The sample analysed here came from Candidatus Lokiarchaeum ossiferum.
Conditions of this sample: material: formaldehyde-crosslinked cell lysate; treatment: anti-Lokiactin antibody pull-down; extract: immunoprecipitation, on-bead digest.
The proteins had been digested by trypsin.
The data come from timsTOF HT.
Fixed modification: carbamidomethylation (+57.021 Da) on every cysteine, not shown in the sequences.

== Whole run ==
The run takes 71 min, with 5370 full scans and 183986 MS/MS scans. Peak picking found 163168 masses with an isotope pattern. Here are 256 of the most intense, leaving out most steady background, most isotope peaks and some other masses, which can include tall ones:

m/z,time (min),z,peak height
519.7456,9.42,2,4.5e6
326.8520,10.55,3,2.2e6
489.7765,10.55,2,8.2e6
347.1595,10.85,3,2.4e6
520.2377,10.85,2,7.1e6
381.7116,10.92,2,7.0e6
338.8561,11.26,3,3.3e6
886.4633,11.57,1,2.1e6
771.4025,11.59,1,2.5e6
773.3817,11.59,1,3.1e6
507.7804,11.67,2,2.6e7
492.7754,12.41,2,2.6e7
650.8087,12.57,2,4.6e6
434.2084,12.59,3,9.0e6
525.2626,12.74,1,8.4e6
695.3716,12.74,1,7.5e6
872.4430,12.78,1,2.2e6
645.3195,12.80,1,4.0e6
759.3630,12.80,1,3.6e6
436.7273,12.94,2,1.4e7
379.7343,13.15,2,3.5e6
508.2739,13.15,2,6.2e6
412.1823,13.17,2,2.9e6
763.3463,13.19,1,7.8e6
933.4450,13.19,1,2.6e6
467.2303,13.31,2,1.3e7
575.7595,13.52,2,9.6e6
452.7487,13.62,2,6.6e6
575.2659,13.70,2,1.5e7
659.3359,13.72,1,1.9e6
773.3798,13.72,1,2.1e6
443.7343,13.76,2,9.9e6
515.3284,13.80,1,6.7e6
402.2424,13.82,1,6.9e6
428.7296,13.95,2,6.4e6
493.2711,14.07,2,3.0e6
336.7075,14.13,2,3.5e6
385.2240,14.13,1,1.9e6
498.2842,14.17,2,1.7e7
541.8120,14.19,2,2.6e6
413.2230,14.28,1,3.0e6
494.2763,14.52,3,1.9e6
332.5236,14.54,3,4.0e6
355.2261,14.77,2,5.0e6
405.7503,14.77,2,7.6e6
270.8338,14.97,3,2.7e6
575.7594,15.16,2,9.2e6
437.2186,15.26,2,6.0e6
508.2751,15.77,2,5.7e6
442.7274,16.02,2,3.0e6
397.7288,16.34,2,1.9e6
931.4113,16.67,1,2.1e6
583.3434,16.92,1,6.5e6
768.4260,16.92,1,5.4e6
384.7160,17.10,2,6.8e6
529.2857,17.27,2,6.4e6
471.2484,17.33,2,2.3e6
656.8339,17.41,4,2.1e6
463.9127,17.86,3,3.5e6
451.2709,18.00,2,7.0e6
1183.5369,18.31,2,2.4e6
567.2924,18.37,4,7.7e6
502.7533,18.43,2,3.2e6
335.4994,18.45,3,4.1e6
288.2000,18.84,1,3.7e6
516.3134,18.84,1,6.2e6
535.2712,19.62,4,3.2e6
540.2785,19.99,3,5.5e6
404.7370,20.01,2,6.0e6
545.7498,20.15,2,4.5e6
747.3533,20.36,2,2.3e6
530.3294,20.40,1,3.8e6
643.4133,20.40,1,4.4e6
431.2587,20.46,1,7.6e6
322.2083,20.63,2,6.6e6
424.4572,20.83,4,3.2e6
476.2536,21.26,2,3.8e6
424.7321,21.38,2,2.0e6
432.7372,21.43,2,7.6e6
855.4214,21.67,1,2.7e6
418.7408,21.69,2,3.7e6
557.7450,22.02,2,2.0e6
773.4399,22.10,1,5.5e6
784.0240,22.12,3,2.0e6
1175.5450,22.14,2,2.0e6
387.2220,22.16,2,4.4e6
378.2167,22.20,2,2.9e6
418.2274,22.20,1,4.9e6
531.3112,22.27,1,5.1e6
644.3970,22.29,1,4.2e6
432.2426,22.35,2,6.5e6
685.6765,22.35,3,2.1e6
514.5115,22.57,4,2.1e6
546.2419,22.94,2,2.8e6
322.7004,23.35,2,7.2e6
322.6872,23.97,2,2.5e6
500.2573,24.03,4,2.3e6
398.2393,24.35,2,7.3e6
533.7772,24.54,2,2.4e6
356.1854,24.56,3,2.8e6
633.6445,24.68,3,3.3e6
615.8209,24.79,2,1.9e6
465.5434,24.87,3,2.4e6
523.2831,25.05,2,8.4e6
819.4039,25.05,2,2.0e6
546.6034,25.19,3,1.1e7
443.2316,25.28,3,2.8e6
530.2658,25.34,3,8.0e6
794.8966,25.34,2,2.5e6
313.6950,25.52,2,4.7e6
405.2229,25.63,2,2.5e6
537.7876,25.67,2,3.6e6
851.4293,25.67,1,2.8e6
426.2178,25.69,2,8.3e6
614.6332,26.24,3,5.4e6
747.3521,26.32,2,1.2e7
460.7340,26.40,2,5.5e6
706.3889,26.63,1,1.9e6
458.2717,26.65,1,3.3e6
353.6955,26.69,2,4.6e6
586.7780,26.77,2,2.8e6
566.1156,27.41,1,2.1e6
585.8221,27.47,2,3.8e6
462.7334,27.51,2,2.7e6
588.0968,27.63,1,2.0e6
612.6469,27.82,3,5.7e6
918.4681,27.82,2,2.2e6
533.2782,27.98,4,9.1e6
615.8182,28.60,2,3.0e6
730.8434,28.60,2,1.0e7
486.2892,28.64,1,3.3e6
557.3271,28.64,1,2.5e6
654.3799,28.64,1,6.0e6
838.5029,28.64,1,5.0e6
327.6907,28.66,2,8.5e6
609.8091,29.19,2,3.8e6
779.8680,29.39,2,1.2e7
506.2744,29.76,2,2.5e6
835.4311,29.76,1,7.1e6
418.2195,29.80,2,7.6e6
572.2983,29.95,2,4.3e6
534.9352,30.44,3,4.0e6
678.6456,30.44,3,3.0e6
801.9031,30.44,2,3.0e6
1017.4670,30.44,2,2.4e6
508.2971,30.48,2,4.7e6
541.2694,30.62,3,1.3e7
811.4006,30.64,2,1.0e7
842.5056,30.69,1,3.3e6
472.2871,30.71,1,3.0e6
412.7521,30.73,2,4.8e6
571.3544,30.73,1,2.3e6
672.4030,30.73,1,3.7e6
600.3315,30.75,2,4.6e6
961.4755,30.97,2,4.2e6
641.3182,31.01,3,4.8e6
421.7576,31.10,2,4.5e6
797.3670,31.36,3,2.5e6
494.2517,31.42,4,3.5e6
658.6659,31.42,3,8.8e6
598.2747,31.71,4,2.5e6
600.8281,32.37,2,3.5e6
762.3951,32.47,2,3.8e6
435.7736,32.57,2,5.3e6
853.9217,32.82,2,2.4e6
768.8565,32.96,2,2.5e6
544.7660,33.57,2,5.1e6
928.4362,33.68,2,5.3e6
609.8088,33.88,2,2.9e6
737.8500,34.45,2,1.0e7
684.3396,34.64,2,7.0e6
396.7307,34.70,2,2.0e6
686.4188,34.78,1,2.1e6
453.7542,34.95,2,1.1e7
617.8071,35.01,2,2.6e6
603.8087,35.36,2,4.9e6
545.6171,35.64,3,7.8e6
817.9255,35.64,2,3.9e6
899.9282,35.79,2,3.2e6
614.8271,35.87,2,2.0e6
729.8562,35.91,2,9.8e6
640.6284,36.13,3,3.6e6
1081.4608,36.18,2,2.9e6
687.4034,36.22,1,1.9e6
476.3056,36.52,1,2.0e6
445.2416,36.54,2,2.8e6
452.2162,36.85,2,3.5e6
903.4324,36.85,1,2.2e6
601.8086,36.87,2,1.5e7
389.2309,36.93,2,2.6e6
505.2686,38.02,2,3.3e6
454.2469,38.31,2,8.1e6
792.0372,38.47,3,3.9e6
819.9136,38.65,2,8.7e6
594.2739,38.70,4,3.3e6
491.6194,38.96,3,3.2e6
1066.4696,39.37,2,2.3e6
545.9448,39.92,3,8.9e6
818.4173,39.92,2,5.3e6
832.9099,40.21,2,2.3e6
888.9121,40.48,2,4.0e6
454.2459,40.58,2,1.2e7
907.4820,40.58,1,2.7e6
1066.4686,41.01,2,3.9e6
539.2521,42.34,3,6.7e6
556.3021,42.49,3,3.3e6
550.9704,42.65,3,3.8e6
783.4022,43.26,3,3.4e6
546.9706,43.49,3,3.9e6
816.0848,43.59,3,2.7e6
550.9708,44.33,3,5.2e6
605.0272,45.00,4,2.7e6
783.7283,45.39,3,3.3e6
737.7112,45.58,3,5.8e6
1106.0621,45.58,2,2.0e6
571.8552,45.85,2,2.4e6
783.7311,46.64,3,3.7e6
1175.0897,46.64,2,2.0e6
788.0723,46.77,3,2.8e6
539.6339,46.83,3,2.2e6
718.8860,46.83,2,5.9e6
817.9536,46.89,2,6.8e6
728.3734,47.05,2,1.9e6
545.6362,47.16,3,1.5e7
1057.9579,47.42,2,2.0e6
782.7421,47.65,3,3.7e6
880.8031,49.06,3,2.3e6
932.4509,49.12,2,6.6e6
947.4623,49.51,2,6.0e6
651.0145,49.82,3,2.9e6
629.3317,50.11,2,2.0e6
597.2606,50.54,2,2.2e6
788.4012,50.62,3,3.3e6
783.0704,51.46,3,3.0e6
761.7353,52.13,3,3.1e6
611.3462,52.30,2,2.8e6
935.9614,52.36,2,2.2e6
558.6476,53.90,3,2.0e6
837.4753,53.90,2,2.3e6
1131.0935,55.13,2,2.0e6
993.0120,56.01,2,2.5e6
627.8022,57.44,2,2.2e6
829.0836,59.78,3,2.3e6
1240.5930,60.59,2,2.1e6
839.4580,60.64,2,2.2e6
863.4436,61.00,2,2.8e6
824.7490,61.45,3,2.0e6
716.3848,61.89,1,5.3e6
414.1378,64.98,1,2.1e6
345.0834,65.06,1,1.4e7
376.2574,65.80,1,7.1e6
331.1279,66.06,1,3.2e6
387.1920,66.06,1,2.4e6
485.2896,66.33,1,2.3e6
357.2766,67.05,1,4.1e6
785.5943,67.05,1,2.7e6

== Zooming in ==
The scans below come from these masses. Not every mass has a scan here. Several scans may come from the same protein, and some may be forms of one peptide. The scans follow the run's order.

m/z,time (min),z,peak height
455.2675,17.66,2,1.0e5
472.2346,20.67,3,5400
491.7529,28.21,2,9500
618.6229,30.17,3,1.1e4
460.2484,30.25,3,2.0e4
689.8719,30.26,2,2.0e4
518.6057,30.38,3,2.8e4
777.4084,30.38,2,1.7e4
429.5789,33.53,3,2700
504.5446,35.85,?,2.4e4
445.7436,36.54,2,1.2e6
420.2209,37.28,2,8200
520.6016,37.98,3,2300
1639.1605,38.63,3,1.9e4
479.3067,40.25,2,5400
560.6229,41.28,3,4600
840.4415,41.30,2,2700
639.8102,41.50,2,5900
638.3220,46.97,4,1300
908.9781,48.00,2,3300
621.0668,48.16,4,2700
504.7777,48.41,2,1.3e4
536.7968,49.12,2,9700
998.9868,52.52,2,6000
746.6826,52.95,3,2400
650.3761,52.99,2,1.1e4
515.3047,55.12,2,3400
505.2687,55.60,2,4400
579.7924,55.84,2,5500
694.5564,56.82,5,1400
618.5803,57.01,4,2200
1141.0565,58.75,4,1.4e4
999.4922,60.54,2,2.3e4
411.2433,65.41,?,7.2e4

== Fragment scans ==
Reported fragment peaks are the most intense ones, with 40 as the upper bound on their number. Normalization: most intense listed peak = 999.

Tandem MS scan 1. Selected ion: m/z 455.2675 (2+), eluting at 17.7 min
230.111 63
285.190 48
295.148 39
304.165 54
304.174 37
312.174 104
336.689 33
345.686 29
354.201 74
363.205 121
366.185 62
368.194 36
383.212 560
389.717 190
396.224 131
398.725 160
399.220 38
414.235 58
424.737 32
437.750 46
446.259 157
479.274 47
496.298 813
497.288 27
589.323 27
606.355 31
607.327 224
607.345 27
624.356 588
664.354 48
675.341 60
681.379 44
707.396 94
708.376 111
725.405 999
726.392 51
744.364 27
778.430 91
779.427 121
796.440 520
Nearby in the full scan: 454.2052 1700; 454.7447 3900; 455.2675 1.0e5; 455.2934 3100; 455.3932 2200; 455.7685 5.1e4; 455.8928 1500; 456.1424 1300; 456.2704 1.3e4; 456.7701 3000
Interpretation: no confident match

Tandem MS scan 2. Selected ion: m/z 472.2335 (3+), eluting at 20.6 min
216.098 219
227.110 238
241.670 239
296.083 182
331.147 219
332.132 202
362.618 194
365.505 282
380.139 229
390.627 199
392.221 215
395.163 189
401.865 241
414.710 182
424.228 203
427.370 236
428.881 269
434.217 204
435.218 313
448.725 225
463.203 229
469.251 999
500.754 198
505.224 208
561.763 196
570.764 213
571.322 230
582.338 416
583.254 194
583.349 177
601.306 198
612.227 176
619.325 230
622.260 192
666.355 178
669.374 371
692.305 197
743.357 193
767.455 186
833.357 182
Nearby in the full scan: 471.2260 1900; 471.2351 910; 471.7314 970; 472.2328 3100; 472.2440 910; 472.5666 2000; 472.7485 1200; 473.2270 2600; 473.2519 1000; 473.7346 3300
Interpretation: NPHAYYSIGHGAK (strong, 90%)
Protein: Short-chain dehydrogenase/reductase (NEF87_003334, A0ABY6HU56)
Assignments: 331.15 b3-H2O | 332.13 b3-NH3 | 401.87 y11³⁺ | 434.22 y12³⁺ | 469.25 y5 | 561.76 b10-H2O²⁺ | 570.76 b10²⁺ | 582.34 y6 | 583.25 b5 | 669.37 y7 | 833.36 b7

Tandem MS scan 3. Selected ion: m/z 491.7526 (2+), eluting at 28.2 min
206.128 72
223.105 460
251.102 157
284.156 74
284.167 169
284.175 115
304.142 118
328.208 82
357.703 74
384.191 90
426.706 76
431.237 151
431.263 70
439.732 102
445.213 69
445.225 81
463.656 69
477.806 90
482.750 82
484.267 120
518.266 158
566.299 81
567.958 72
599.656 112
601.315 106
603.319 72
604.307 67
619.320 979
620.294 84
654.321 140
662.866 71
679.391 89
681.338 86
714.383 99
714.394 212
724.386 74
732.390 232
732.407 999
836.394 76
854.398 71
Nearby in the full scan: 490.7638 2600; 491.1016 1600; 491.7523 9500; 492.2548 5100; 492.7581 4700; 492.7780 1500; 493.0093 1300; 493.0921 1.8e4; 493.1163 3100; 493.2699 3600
Interpretation: SYLTSFHK (very strong, 99%)
Protein: Uncharacterized protein (NEF87_002372, A0ABY6HUQ3)
Assignments: 223.11 a2 | 251.10 b2 | 284.18 y2 | 357.70 y6-H2O²⁺ | 431.24 y3 | 439.73 y7-NH3²⁺ | 482.75 prec-H2O²⁺ | 518.27 y4 | 601.32 y5-H2O | 619.32 y5 | 714.39 y6-H2O | 732.41 y6 | 836.39 b7

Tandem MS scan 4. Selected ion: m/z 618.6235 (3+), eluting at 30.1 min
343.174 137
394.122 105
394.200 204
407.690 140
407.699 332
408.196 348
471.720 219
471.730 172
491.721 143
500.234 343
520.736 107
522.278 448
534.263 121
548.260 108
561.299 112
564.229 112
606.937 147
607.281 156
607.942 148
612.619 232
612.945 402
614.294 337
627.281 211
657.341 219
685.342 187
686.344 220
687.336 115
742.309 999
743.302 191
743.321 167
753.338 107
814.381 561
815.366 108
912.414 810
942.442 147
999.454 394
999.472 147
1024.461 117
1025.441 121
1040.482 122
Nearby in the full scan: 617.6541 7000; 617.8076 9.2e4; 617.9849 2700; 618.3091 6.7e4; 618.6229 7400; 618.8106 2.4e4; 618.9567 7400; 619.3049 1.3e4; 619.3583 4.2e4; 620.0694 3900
Interpretation: LRHDYEQGIDYDMAK (very strong, 99%)
Protein: Ribose 1,5-bisphosphate isomerase (NEF87_003641, A0ABY6HXR0)
Assignments: 343.17 b5²⁺ | 394.12 internal-DYD | 407.70 b6²⁺ | 408.20 b6²⁺ 13C | 471.73 b7²⁺ | 491.72 b8-NH3²⁺ | 500.23 b8²⁺ | 520.74 y9²⁺ | 522.28 b4 | 548.26 b9-NH3²⁺ | 612.62 prec-H2O³⁺ | 612.95 prec-NH3³⁺ | 614.29 b10²⁺ | 627.28 y5 | 685.34 b5 | 742.31 y6 | 753.34 b12²⁺ | 814.38 b6 | 912.41 y8 | 942.44 b7 | 999.47 b8 | 1040.48 y9

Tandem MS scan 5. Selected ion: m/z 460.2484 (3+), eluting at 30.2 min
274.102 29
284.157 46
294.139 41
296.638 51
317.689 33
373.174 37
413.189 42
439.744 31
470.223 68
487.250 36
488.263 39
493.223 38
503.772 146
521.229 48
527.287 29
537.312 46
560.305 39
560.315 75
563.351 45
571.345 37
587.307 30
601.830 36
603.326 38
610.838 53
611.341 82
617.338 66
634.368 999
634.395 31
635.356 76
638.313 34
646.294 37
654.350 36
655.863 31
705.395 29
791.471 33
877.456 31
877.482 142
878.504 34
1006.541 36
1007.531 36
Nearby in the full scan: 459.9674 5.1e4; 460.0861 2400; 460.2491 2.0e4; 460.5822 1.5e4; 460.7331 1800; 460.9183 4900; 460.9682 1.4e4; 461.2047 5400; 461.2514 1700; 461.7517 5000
Interpretation: ASTLESGVPSRFK (very strong, 99%)
Assignments: 274.10 internal-ESG | 317.69 y5²⁺ | 373.17 internal-ESGV | 488.26 internal-PSRF | 503.77 y9²⁺ | 537.31 y4 | 560.32 y10²⁺ | 601.83 y11-H2O²⁺ | 610.84 y11²⁺ | 617.34 y5-NH3 | 634.37 y5 | 646.29 b7 | 654.35 y12²⁺ | 877.48 y8 | 1006.54 y9

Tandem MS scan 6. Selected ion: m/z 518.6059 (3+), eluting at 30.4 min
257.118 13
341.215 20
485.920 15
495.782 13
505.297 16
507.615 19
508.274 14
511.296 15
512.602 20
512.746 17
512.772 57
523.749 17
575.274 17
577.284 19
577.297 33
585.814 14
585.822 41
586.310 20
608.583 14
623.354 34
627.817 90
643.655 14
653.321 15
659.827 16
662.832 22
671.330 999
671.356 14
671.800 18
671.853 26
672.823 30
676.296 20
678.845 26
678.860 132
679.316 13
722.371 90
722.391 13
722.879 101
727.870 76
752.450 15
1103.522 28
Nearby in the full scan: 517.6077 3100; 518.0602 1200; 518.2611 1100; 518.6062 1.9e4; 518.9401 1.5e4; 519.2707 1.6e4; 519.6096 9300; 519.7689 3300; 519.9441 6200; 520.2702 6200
Interpretation: VISTETRPFYQGR (strong, 90%)
Protein: Ribose 1,5-bisphosphate isomerase (NEF87_003641, A0ABY6HXR0)
Assignments: 512.60 prec-H2O³⁺ | 512.77 y8²⁺ | 577.30 y9²⁺ | 627.82 y10²⁺ | 653.32 b11-NH3²⁺ | 671.33 y11²⁺ | 727.87 y12²⁺

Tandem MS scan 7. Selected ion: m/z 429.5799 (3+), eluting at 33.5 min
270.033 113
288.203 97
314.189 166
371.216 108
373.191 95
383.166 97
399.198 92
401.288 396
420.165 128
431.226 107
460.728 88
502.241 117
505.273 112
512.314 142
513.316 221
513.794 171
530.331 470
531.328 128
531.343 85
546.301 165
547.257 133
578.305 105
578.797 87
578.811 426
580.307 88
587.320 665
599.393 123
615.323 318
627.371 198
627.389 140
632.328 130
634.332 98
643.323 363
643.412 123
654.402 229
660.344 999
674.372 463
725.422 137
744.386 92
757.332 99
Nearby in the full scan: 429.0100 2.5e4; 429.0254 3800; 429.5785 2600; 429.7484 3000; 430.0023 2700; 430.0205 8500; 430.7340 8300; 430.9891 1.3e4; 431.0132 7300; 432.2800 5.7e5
Interpretation: LFRENPEIIR (very strong, 99%)
Protein: Serine--tRNA ligase (NEF87_002830, A0ABY6HSQ2)
Assignments: 288.20 y2 | 314.19 y5²⁺ | 371.22 y6²⁺ | 401.29 y3 | 505.27 y8-NH3²⁺ | 512.31 y4-H2O | 513.79 y8²⁺ | 530.33 y4 | 546.30 b4 | 578.81 y9-NH3²⁺ | 587.32 y9²⁺ | 627.39 y5 | 643.32 b5-NH3 | 660.34 b5

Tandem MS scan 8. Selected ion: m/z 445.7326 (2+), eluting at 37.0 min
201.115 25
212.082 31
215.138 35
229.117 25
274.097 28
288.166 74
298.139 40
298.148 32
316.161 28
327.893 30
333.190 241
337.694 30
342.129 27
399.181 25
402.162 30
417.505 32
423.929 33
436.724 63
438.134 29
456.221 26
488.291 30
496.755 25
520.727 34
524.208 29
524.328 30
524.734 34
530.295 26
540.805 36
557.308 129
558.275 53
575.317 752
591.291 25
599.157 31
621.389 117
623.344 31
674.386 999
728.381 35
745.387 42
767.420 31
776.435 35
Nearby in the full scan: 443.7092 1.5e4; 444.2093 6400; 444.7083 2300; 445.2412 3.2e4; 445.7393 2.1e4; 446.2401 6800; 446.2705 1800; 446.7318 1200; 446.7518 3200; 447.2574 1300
Interpretation: DTVEIWK (very weak, 30%)
Protein: Ribose 1,5-bisphosphate isomerase (NEF87_003641, A0ABY6HXR0), if the peptide is right
Assignments: 229.12 internal-VE | 288.17 y4²⁺ | 298.14 b3-H2O | 316.16 y2-NH3 | 333.19 y2 | 337.69 y5²⁺ | 436.72 prec-H2O²⁺ | 557.31 y4-H2O | 558.28 b5 | 575.32 y4 | 674.39 y5

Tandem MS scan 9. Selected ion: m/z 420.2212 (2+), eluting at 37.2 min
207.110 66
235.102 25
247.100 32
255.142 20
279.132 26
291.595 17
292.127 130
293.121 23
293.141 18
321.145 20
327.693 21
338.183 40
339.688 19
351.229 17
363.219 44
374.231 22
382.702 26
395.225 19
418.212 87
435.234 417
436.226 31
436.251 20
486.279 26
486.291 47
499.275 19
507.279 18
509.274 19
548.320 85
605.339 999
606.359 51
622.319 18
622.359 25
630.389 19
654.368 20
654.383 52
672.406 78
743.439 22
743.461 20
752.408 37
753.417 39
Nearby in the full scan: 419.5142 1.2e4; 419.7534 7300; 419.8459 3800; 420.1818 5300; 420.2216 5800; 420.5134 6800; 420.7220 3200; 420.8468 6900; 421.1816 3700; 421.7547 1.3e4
Interpretation: SFGIPYR (very strong, 99%)
Protein: Serine--tRNA ligase (NEF87_002830, A0ABY6HSQ2)
Assignments: 207.11 a2 | 292.13 b3 | 338.18 y2 | 418.21 y3-NH3 | 435.23 y3 | 548.32 y4 | 605.34 y5 | 752.41 y6

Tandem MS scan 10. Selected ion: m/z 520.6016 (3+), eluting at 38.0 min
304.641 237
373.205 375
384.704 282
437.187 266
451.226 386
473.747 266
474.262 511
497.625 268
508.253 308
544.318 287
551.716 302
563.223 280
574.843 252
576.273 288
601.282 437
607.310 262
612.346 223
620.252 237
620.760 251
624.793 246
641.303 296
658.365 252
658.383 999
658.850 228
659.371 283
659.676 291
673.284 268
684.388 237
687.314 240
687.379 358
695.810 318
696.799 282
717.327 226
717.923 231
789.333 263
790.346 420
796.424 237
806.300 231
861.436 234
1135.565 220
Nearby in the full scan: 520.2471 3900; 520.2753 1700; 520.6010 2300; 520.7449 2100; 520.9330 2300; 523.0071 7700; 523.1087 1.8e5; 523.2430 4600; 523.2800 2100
Interpretation: YNHSVGMLALTPEK (strong, 90%)
Protein: Zinc-ribbon domain-containing protein (NEF87_003726, A0ABY6HV97)
Assignments: 373.21 y3 | 474.26 y4 | 601.28 b5 | 658.38 y6 | 789.33 b7

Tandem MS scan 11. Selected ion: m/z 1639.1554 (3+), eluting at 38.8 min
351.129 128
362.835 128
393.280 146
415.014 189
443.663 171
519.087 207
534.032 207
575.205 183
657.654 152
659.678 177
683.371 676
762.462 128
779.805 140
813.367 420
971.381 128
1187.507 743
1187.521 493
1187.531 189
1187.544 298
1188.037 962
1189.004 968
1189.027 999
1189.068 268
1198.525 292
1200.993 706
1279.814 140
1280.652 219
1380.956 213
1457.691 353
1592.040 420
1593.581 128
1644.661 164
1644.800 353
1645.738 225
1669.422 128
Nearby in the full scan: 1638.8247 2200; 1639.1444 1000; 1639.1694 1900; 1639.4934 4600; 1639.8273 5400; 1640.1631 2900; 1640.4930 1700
Interpretation: unidentified

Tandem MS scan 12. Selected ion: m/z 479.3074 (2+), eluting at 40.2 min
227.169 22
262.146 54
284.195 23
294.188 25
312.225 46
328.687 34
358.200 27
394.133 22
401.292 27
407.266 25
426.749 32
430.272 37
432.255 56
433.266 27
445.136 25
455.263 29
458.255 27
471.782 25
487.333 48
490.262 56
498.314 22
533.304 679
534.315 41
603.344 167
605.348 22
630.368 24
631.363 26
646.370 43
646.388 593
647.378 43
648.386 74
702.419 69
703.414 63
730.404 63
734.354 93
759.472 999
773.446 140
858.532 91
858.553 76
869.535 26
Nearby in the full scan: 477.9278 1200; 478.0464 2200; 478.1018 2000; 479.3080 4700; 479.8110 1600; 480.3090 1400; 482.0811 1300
Interpretation: VVLITGISR (very strong, 99%)
Protein: Short-chain dehydrogenase/reductase (NEF87_003334, A0ABY6HU56)
Assignments: 262.15 y2 | 312.23 b3 | 432.26 y4 | 533.30 y5 | 646.39 y6 | 759.47 y7 | 858.53 y8

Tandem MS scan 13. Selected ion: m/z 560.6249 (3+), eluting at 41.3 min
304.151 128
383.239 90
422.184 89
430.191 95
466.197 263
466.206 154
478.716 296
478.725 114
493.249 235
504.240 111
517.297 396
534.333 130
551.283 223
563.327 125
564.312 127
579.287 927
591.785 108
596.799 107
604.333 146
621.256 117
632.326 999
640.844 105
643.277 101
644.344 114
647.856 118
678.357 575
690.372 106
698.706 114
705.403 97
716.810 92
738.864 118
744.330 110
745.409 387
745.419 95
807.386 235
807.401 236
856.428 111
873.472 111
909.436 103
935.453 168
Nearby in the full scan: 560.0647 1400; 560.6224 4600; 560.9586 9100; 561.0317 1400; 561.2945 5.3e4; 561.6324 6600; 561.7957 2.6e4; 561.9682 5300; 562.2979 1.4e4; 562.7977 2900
Interpretation: NHVDLVEQIDGAEIK (very strong, 99%)
Protein: Serine--tRNA ligase (NEF87_002830, A0ABY6HSQ2)
Assignments: 466.21 b4 | 493.25 y9-NH3²⁺ | 517.30 y5 | 551.28 y10²⁺ | 579.29 b5 | 632.33 y6 | 678.36 b6 | 745.41 y7 | 807.40 b7 | 856.43 y8-NH3 | 873.47 y8 | 935.45 b8

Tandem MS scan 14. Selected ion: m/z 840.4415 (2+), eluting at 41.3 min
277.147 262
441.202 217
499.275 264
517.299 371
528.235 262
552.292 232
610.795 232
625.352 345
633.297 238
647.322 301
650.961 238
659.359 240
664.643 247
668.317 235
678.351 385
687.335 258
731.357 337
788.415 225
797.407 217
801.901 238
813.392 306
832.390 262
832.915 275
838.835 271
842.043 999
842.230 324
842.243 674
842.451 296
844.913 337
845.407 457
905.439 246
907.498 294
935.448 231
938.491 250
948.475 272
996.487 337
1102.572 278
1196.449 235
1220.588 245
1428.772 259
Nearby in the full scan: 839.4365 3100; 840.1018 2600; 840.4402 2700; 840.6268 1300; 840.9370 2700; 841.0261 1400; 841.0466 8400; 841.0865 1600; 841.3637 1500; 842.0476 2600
Same neutral mass as scan 13, at another charge and at about the same time. Shared peaks include scan 13's b6, b8 and y5.
Interpretation: NHVDLVEQIDGAEIK (strong, 90%)
Protein: Serine--tRNA ligase (NEF87_002830, A0ABY6HSQ2)
Assignments: 517.30 y5 | 610.80 b11²⁺ | 678.35 b6 | 935.45 b8 | 1220.59 b11 | 1428.77 y13

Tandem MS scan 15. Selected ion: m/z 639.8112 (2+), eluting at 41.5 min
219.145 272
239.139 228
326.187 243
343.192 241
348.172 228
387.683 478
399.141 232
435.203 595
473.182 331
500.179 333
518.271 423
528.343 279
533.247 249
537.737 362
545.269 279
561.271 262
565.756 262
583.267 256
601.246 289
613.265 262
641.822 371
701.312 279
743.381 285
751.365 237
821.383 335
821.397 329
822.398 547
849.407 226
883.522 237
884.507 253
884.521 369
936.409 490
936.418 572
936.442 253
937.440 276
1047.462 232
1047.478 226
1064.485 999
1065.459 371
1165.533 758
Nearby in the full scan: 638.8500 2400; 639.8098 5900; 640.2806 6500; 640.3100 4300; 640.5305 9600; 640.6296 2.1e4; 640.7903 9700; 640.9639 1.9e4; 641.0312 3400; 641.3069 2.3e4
Interpretation: ITQDSWIEMR (very strong, 99%)
Protein: Zinc-ribbon domain-containing protein (NEF87_003726, A0ABY6HV97)
Assignments: 343.19 b3 | 435.20 y3 | 583.27 y9²⁺ | 821.40 y6 | 936.42 y7 | 1047.46 y8-NH3 | 1064.49 y8 | 1165.53 y9

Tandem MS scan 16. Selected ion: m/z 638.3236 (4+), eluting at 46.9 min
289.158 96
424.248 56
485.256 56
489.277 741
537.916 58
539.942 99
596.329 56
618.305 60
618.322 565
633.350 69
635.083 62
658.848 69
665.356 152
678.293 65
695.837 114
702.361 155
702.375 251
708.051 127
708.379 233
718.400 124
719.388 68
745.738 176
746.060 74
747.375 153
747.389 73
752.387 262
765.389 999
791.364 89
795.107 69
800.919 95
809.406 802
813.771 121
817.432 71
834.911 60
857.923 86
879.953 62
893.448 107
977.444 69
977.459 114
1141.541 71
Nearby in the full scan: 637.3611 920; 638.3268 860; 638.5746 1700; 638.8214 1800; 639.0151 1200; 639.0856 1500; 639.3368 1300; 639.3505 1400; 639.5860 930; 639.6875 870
Interpretation: DWEQKPENIHILNPAFETVNR (strong, 90%)
Protein: Ribose 1,5-bisphosphate isomerase (NEF87_003641, A0ABY6HXR0)
Assignments: 289.16 y2 | 489.28 y4 | 539.94 b13³⁺ | 618.32 y5 | 695.84 b11²⁺ | 747.38 y6-H2O | 752.39 b12²⁺ | 765.39 y6 | 809.41 b13²⁺ | 857.92 b14²⁺ | 893.45 b15²⁺

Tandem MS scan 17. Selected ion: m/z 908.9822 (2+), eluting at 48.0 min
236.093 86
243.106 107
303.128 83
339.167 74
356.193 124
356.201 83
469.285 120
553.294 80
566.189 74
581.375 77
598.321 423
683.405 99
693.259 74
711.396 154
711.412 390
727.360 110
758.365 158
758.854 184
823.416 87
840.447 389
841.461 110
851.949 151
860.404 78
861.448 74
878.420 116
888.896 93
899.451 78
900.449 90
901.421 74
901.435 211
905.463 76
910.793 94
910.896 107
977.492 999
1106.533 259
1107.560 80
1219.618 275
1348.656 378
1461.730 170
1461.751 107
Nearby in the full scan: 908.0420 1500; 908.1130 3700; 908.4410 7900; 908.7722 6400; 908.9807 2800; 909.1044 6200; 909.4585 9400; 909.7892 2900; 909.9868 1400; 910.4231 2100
Interpretation: NQILELEPAQEEYLK (strong, 90%)
Protein: Serine--tRNA ligase (NEF87_002830, A0ABY6HSQ2)
Assignments: 243.11 b2 | 339.17 b3-NH3 | 356.19 b3 | 469.29 b4 | 598.32 b5 | 683.41 a6 | 711.40 b6 | 823.42 b7-NH3 | 840.45 b7 | 851.95 y14²⁺ | 900.45 prec-NH3²⁺ | 977.49 y8 | 1106.53 y9 | 1219.62 y10 | 1348.66 y11 | 1461.75 y12

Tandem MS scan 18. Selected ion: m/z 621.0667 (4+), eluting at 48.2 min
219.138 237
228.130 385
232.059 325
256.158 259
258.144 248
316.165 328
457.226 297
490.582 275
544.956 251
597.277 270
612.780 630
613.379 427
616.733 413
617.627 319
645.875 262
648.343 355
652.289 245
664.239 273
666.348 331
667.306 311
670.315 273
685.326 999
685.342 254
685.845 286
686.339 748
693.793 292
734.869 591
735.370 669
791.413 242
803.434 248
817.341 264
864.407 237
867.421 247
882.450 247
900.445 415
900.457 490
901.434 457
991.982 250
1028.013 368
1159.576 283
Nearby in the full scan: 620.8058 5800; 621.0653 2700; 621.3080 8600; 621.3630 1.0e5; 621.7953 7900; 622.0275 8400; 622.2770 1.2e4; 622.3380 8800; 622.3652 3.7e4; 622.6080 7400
Interpretation: MIALAIDDGIVPDQKPHYPMEK (strong, 90%)
Protein: Uncharacterized protein (NEF87_002372, A0ABY6HUQ3)
Assignments: 258.14 y2-H2O | 316.17 b3 | 457.23 y11³⁺ | 613.38 b6 | 667.31 y5 | 685.33 y11²⁺ | 734.87 y12²⁺ | 735.37 y12²⁺ 13C | 791.41 y13²⁺ | 882.45 b9-H2O | 900.45 b9 | 901.43 y7 | 1159.58 b21-NH3²⁺

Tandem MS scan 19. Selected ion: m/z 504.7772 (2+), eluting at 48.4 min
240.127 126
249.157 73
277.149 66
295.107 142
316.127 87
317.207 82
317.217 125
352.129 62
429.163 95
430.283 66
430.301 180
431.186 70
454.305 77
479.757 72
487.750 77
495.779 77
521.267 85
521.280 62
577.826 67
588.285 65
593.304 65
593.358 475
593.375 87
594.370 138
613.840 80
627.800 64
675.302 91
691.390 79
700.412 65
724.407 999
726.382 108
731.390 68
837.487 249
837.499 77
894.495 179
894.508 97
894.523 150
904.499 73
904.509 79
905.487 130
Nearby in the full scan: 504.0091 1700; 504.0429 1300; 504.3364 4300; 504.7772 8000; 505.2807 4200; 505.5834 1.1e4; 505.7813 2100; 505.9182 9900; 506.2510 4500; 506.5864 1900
Interpretation: NGLMYILGK (very strong, 99%)
Protein: Ribose 1,5-bisphosphate isomerase (NEF87_003641, A0ABY6HXR0)
Assignments: 317.22 y3 | 430.30 y4 | 521.28 internal-LMYI | 593.36 y5 | 724.41 y6 | 837.49 y7 | 894.51 y8

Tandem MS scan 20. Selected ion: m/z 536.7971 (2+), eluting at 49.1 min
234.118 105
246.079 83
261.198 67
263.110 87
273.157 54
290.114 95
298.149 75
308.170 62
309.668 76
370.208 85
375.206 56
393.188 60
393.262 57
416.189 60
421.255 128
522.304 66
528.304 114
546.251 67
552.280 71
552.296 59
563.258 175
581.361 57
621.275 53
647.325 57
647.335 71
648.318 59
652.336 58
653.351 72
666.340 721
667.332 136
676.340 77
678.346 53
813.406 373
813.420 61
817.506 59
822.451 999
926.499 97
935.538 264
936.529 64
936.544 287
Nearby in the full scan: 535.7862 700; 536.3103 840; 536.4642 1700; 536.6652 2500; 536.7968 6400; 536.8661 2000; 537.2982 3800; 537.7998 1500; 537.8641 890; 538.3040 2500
Interpretation: HLGLMNFLK (very strong, 99%)
Protein: Uncharacterized protein (NEF87_004256, A0ABY6HZF6)
Assignments: 308.17 b3 | 393.26 a4 | 421.26 b4 | 552.30 b5 | 666.34 b6 | 813.41 b7 | 822.45 y7 | 926.50 b8 | 935.54 y8 | 936.54 y8 13C

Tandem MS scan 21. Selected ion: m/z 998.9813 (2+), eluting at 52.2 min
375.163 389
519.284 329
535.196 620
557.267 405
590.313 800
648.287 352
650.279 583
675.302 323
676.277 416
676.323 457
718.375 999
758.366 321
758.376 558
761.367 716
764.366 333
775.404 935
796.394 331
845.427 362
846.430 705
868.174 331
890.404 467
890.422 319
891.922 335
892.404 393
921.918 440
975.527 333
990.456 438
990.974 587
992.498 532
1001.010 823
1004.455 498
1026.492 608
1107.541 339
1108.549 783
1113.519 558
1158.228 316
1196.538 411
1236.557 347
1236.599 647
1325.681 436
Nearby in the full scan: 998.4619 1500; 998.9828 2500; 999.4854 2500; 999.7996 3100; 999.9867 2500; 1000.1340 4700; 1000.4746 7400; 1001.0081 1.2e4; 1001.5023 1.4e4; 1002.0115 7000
Interpretation: TICCILENFQQADGTVK (very strong, 99%)
Protein: Serine--tRNA ligase (NEF87_002830, A0ABY6HSQ2)
Assignments: 375.16 b3 | 519.28 y5 | 535.20 b4 | 590.31 y6 | 648.29 b5 | 718.38 y7 | 761.37 b6 | 846.43 y8 | 890.40 b7 | 891.92 y15²⁺ | 990.46 prec-NH3²⁺ | 1004.46 b8 | 1107.54 y10 | 1236.60 y11

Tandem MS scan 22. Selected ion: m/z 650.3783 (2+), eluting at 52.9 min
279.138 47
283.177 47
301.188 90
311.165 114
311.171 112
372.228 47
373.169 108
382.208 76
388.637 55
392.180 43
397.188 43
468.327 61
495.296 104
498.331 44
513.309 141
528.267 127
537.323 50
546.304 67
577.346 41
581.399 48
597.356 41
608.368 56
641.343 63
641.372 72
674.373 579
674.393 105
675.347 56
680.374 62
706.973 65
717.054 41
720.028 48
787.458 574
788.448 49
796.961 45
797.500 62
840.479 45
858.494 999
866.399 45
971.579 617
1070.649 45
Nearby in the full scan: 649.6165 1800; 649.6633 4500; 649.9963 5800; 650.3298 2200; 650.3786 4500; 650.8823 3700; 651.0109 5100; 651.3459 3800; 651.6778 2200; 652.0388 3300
Interpretation: AGTVLALGLIEDK (strong, 90%)
Protein: CN hydrolase domain-containing protein (NEF87_002976, A0ABY6HT45)
Assignments: 311.17 b4-H2O | 373.17 y3-H2O | 495.30 b6-H2O | 513.31 b6 | 577.35 y11-H2O²⁺ | 641.37 prec-H2O²⁺ | 674.37 y6 | 787.46 y7 | 840.48 y8-H2O | 858.49 y8 | 971.58 y9 | 1070.65 y10

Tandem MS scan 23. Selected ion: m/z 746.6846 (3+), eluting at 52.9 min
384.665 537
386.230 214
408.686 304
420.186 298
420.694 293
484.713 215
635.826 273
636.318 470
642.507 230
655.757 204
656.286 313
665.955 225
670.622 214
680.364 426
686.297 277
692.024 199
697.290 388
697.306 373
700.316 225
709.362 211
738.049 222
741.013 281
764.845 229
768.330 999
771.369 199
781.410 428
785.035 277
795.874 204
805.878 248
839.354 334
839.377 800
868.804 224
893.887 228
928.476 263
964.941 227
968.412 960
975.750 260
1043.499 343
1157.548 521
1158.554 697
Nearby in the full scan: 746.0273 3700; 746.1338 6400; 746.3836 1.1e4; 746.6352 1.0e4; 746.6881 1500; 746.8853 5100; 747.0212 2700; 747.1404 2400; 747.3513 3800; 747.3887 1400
Interpretation: HEVMAEAAELNDFTEQLYK (very strong, 99%)
Protein: Serine--tRNA ligase (NEF87_002830, A0ABY6HSQ2)
Assignments: 384.67 b7²⁺ | 420.19 b8²⁺ | 484.71 b9²⁺ | 635.83 y10²⁺ | 680.36 y5 | 697.29 b6 | 741.01 prec-NH3³⁺ | 768.33 b7 | 771.37 y13²⁺ | 781.41 y6 | 839.38 b8 | 928.48 y7 | 964.94 b17²⁺ | 968.41 b9 | 1043.50 y8 | 1157.55 y9 | 1158.55 y9 13C

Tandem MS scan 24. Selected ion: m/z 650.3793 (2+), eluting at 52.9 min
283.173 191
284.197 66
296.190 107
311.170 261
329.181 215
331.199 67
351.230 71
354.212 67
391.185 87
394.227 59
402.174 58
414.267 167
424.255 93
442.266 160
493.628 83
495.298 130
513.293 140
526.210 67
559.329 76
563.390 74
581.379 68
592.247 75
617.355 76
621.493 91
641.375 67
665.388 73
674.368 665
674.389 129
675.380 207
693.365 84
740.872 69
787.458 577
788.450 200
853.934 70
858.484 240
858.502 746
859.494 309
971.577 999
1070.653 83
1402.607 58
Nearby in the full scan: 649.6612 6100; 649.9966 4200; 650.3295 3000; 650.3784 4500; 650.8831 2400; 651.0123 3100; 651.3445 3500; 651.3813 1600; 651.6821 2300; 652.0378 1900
The same precursor as scan 22 and at about the same time. Recurring here: scan 22's y6, y7, y8, y9 and y10.
Interpretation: AGTVLALGLIEDK (very strong, 99%)
Protein: CN hydrolase domain-containing protein (NEF87_002976, A0ABY6HT45)
Assignments: 284.20 internal-VLA | 311.17 b4-H2O | 329.18 b4 | 391.19 y3 | 394.23 y7²⁺ | 424.26 b5-H2O | 442.27 b5 | 495.30 b6-H2O | 617.36 y5 | 641.38 prec-H2O²⁺ | 665.39 b8-H2O | 674.37 y6 | 787.46 y7 | 858.50 y8 | 971.58 y9 | 1070.65 y10

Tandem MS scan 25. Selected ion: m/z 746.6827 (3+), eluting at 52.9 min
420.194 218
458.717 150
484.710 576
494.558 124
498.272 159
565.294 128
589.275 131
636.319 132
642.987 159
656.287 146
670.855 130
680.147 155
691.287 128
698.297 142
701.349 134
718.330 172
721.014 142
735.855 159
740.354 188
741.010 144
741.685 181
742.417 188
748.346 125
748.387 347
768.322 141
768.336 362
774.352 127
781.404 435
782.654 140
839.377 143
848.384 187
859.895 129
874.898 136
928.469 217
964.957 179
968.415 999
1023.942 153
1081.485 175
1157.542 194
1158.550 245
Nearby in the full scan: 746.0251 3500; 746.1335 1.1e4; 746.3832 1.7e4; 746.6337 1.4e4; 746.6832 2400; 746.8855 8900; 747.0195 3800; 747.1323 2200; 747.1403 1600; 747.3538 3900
Same precursor as scan 23 and at about the same time. Shared peaks include scan 23's b8, b8²⁺, b9, b9²⁺, b17²⁺, y6, y7 and y9.
Interpretation: HEVMAEAAELNDFTEQLYK (strong, 90%)
Protein: Serine--tRNA ligase (NEF87_002830, A0ABY6HSQ2)
Assignments: 420.19 b8²⁺ | 484.71 b9²⁺ | 589.28 b11-H2O²⁺ | 735.86 y12²⁺ | 741.01 prec-NH3³⁺ | 768.34 b7 | 781.40 y6 | 839.38 b8 | 928.47 y7 | 964.96 b17²⁺ | 968.42 b9 | 1081.49 b10 | 1157.54 y9 | 1158.55 y9 13C

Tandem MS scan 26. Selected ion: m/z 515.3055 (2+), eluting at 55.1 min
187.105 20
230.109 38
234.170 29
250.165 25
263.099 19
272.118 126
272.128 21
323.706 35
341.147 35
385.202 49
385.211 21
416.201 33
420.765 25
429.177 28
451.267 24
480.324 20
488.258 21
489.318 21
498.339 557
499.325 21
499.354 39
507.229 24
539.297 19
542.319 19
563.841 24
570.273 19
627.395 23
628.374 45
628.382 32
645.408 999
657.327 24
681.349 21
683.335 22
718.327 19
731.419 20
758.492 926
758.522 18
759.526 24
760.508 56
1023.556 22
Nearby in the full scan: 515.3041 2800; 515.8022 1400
Interpretation: DGVIFPIIR (strong, 90%)
Protein: Zinc-ribbon domain-containing protein (NEF87_003726, A0ABY6HV97)
Assignments: 272.13 b3 | 385.21 b4 | 498.34 y4 | 628.38 y5-NH3 | 645.41 y5 | 758.49 y6

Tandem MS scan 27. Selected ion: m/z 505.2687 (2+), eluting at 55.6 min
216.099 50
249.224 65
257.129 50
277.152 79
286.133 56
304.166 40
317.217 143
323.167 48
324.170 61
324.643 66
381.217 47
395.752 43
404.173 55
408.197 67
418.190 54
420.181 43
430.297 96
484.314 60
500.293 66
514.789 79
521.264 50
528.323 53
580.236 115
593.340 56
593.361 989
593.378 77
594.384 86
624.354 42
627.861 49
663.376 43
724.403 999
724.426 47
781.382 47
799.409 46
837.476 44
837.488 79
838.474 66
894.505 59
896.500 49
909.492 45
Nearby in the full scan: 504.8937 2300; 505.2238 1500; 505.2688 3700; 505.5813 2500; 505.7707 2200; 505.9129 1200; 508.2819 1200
Relative to scan 19, the neutral mass is about 0.98 Da heavier. Shared peaks include that scan's y3, y4, y5, y6, y7 and y8.
Interpretation: N[+0.9840]GLMYILGK (very strong, 98%)
Protein: Ribose 1,5-bisphosphate isomerase (NEF87_003641, A0ABY6HXR0)
Assignments: 277.15 internal-YI | 286.13 b3 | 317.22 y3 | 430.30 y4 | 580.24 b5 | 593.36 y5 | 724.40 y6 | 837.49 y7 | 894.51 y8

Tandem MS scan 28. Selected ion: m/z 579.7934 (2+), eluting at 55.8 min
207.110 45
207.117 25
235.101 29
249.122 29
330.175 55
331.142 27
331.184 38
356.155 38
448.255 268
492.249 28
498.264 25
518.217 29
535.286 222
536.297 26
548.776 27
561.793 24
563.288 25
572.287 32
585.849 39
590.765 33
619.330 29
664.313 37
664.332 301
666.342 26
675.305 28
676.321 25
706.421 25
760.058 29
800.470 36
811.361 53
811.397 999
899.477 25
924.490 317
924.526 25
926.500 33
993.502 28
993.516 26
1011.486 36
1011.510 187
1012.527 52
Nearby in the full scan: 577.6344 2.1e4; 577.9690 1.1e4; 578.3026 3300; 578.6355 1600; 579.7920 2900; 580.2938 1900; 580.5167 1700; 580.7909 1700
Interpretation: FSIFESPFGK (very strong, 99%)
Protein: CN hydrolase domain-containing protein (NEF87_002976, A0ABY6HT45)
Assignments: 207.11 a2 | 448.26 y4 | 535.29 y5 | 664.33 y6 | 811.40 y7 | 924.49 y8 | 993.50 y9-H2O | 1011.51 y9

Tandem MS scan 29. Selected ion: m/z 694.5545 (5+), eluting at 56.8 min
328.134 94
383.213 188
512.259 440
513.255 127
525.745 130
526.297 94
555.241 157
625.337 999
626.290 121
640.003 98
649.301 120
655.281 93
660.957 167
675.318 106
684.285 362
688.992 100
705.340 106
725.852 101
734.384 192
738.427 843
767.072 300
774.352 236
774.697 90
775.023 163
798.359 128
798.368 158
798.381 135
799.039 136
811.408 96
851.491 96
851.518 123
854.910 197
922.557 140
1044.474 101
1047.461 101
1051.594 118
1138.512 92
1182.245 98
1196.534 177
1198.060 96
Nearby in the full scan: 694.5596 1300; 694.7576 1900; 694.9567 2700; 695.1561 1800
Interpretation: LIPDNLDEPYVVQTHCHSSIVEAILIEAHR (strong, 90%)
Protein: Ribose 1,5-bisphosphate isomerase (NEF87_003641, A0ABY6HXR0)
Assignments: 383.21 y3 | 512.26 y4 | 526.30 y9²⁺ | 555.24 internal-PDNLD | 625.34 y5 | 684.29 internal-PDNLDE | 738.43 y6 | 767.07 y20³⁺ | 851.52 y7 | 922.56 y8 | 1051.59 y9

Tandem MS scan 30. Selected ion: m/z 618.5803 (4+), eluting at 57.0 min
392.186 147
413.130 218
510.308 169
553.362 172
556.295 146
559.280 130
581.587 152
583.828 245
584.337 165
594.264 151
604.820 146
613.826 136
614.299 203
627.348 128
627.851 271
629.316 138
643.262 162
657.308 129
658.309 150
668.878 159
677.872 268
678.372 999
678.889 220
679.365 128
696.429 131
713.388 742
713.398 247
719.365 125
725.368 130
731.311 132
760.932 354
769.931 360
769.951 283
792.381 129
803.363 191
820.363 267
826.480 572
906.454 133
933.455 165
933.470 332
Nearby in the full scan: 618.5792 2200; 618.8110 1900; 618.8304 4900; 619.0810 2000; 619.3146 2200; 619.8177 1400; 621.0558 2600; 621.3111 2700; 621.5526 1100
Interpretation: IEGEDLYLIATSEQTLAALHRK (strong, 90%)
Protein: Serine--tRNA ligase (NEF87_002830, A0ABY6HSQ2)
Assignments: 510.31 y9-H2O²⁺ | 553.36 y4 | 583.83 y10²⁺ | 627.35 y11²⁺ | 629.32 a6 | 657.31 b6 | 668.88 y12-H2O²⁺ | 677.87 y12²⁺ | 713.40 y13²⁺ | 760.93 y14-H2O²⁺ | 769.93 y14²⁺ | 820.36 b7 | 826.48 y15²⁺ | 933.46 b8

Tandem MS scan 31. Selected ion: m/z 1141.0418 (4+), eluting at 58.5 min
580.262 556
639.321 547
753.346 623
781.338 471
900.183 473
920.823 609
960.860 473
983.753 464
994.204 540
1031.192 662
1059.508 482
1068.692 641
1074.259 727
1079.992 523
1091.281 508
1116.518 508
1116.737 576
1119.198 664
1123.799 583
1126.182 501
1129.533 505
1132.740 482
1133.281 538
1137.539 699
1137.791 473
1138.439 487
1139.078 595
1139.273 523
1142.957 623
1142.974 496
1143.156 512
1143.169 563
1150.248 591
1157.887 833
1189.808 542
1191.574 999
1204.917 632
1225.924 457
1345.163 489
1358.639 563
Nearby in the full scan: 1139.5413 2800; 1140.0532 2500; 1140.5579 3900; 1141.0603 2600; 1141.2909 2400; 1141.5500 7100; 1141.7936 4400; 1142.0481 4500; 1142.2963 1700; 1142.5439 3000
Interpretation: none found

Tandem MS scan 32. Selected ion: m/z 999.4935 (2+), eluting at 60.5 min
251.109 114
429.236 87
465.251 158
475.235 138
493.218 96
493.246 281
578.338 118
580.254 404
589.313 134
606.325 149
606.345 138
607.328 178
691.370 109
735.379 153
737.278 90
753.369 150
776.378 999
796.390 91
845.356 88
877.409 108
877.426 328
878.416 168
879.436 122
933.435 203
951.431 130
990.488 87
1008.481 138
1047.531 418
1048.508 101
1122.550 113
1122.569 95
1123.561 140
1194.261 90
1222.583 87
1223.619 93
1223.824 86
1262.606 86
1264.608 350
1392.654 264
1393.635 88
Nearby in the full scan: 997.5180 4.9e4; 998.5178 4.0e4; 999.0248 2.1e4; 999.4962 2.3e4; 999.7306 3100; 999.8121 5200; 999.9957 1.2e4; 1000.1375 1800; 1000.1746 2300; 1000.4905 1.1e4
Interpretation: MFTLIESEGLTPVSWCK (very strong, 99%)
Protein: Zinc-ribbon domain-containing protein (NEF87_003726, A0ABY6HV97)
Assignments: 465.25 a4 | 475.24 b4-H2O | 493.22 y3 | 493.25 b4 | 578.34 a5 | 580.25 y4 | 606.33 b5 | 735.38 b6 | 753.37 y13²⁺ | 776.38 y6 | 877.43 y7 | 933.44 b8-H2O | 951.43 b8 | 990.49 prec-H2O²⁺ | 1008.48 b9 | 1047.53 y9 | 1222.58 b11 | 1392.65 y12

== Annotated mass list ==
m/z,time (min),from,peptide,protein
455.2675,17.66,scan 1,unassigned,-
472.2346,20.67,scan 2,NPHAYYSIGHGAK,Short-chain dehydrogenase/reductase (A0ABY6HU56)
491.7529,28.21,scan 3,SYLTSFHK,Uncharacterized protein (A0ABY6HUQ3)
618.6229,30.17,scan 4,LRHDYEQGIDYDMAK,"Ribose 1,5-bisphosphate isomerase (A0ABY6HXR0)"
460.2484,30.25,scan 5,ASTLESGVPSRFK,-
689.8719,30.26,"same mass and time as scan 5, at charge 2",ASTLESGVPSRFK,-
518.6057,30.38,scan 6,VISTETRPFYQGR,"Ribose 1,5-bisphosphate isomerase (A0ABY6HXR0)"
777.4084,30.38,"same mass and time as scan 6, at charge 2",VISTETRPFYQGR,"Ribose 1,5-bisphosphate isomerase (A0ABY6HXR0)"
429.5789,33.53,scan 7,LFRENPEIIR,Serine--tRNA ligase (A0ABY6HSQ2)
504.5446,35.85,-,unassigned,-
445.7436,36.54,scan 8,DTVEIWK (only a guess),"Ribose 1,5-bisphosphate isomerase (A0ABY6HXR0), if the peptide is right"
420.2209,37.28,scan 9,SFGIPYR,Serine--tRNA ligase (A0ABY6HSQ2)
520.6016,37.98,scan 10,YNHSVGMLALTPEK,Zinc-ribbon domain-containing protein (A0ABY6HV97)
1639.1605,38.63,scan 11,unassigned,-
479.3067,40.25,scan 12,VVLITGISR,Short-chain dehydrogenase/reductase (A0ABY6HU56)
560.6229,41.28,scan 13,NHVDLVEQIDGAEIK,Serine--tRNA ligase (A0ABY6HSQ2)
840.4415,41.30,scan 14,NHVDLVEQIDGAEIK,Serine--tRNA ligase (A0ABY6HSQ2)
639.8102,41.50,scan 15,ITQDSWIEMR,Zinc-ribbon domain-containing protein (A0ABY6HV97)
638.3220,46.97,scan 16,DWEQKPENIHILNPAFETVNR,"Ribose 1,5-bisphosphate isomerase (A0ABY6HXR0)"
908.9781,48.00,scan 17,NQILELEPAQEEYLK,Serine--tRNA ligase (A0ABY6HSQ2)
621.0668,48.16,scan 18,MIALAIDDGIVPDQKPHYPMEK,Uncharacterized protein (A0ABY6HUQ3)
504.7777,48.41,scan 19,NGLMYILGK,"Ribose 1,5-bisphosphate isomerase (A0ABY6HXR0)"
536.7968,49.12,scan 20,HLGLMNFLK,Uncharacterized protein (A0ABY6HZF6)
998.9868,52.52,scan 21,TICCILENFQQADGTVK,Serine--tRNA ligase (A0ABY6HSQ2)
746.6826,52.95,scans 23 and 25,HEVMAEAAELNDFTEQLYK,Serine--tRNA ligase (A0ABY6HSQ2)
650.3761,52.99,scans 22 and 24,AGTVLALGLIEDK,CN hydrolase domain-containing protein (A0ABY6HT45)
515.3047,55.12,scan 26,DGVIFPIIR,Zinc-ribbon domain-containing protein (A0ABY6HV97)
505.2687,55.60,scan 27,N[+0.9840]GLMYILGK,"Ribose 1,5-bisphosphate isomerase (A0ABY6HXR0)"
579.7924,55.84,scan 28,FSIFESPFGK,CN hydrolase domain-containing protein (A0ABY6HT45)
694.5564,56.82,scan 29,LIPDNLDEPYVVQTHCHSSIVEAILIEAHR,"Ribose 1,5-bisphosphate isomerase (A0ABY6HXR0)"
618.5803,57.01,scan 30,IEGEDLYLIATSEQTLAALHRK,Serine--tRNA ligase (A0ABY6HSQ2)
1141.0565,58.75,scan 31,unassigned,-
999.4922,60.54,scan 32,MFTLIESEGLTPVSWCK,Zinc-ribbon domain-containing protein (A0ABY6HV97)
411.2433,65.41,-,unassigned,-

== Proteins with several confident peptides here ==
- Scans 2 and 12: 2 peptides of Short-chain dehydrogenase/reductase (NEF87_003334, A0ABY6HU56). These scans cover residues 12-20 and 235-247 of its 272 residues.
- Scans 3 and 18: 2 peptides of Uncharacterized protein (NEF87_002372, A0ABY6HUQ3). These scans cover residues 726-733 and 868-889 of its 1482 residues.
- Scans 4, 6, 16, 19, 27 and 29: 5 peptides of Ribose 1,5-bisphosphate isomerase (NEF87_003641, A0ABY6HXR0). These scans cover residues 68-91, 118-147, 154-166 and 264-284 of its 329 residues. Scan 8 may belong here too.
- Scans 7, 9, 13, 14, 17, 21, 23, 25 and 30: 7 peptides of Serine--tRNA ligase (NEF87_002830, A0ABY6HSQ2). These scans cover residues 6-15, 82-96, 140-154, 202-242, 312-318 and 393-409 of its 430 residues.
- Scans 10, 15, 26 and 32: 4 peptides of Zinc-ribbon domain-containing protein (NEF87_003726, A0ABY6HV97). These scans cover residues 21-34, 621-630, 707-723 and 742-750 of its 818 residues.
- Scans 22, 24 and 28: 2 peptides of CN hydrolase domain-containing protein (NEF87_002976, A0ABY6HT45). These scans cover residues 116-128 and 794-803 of its 907 residues.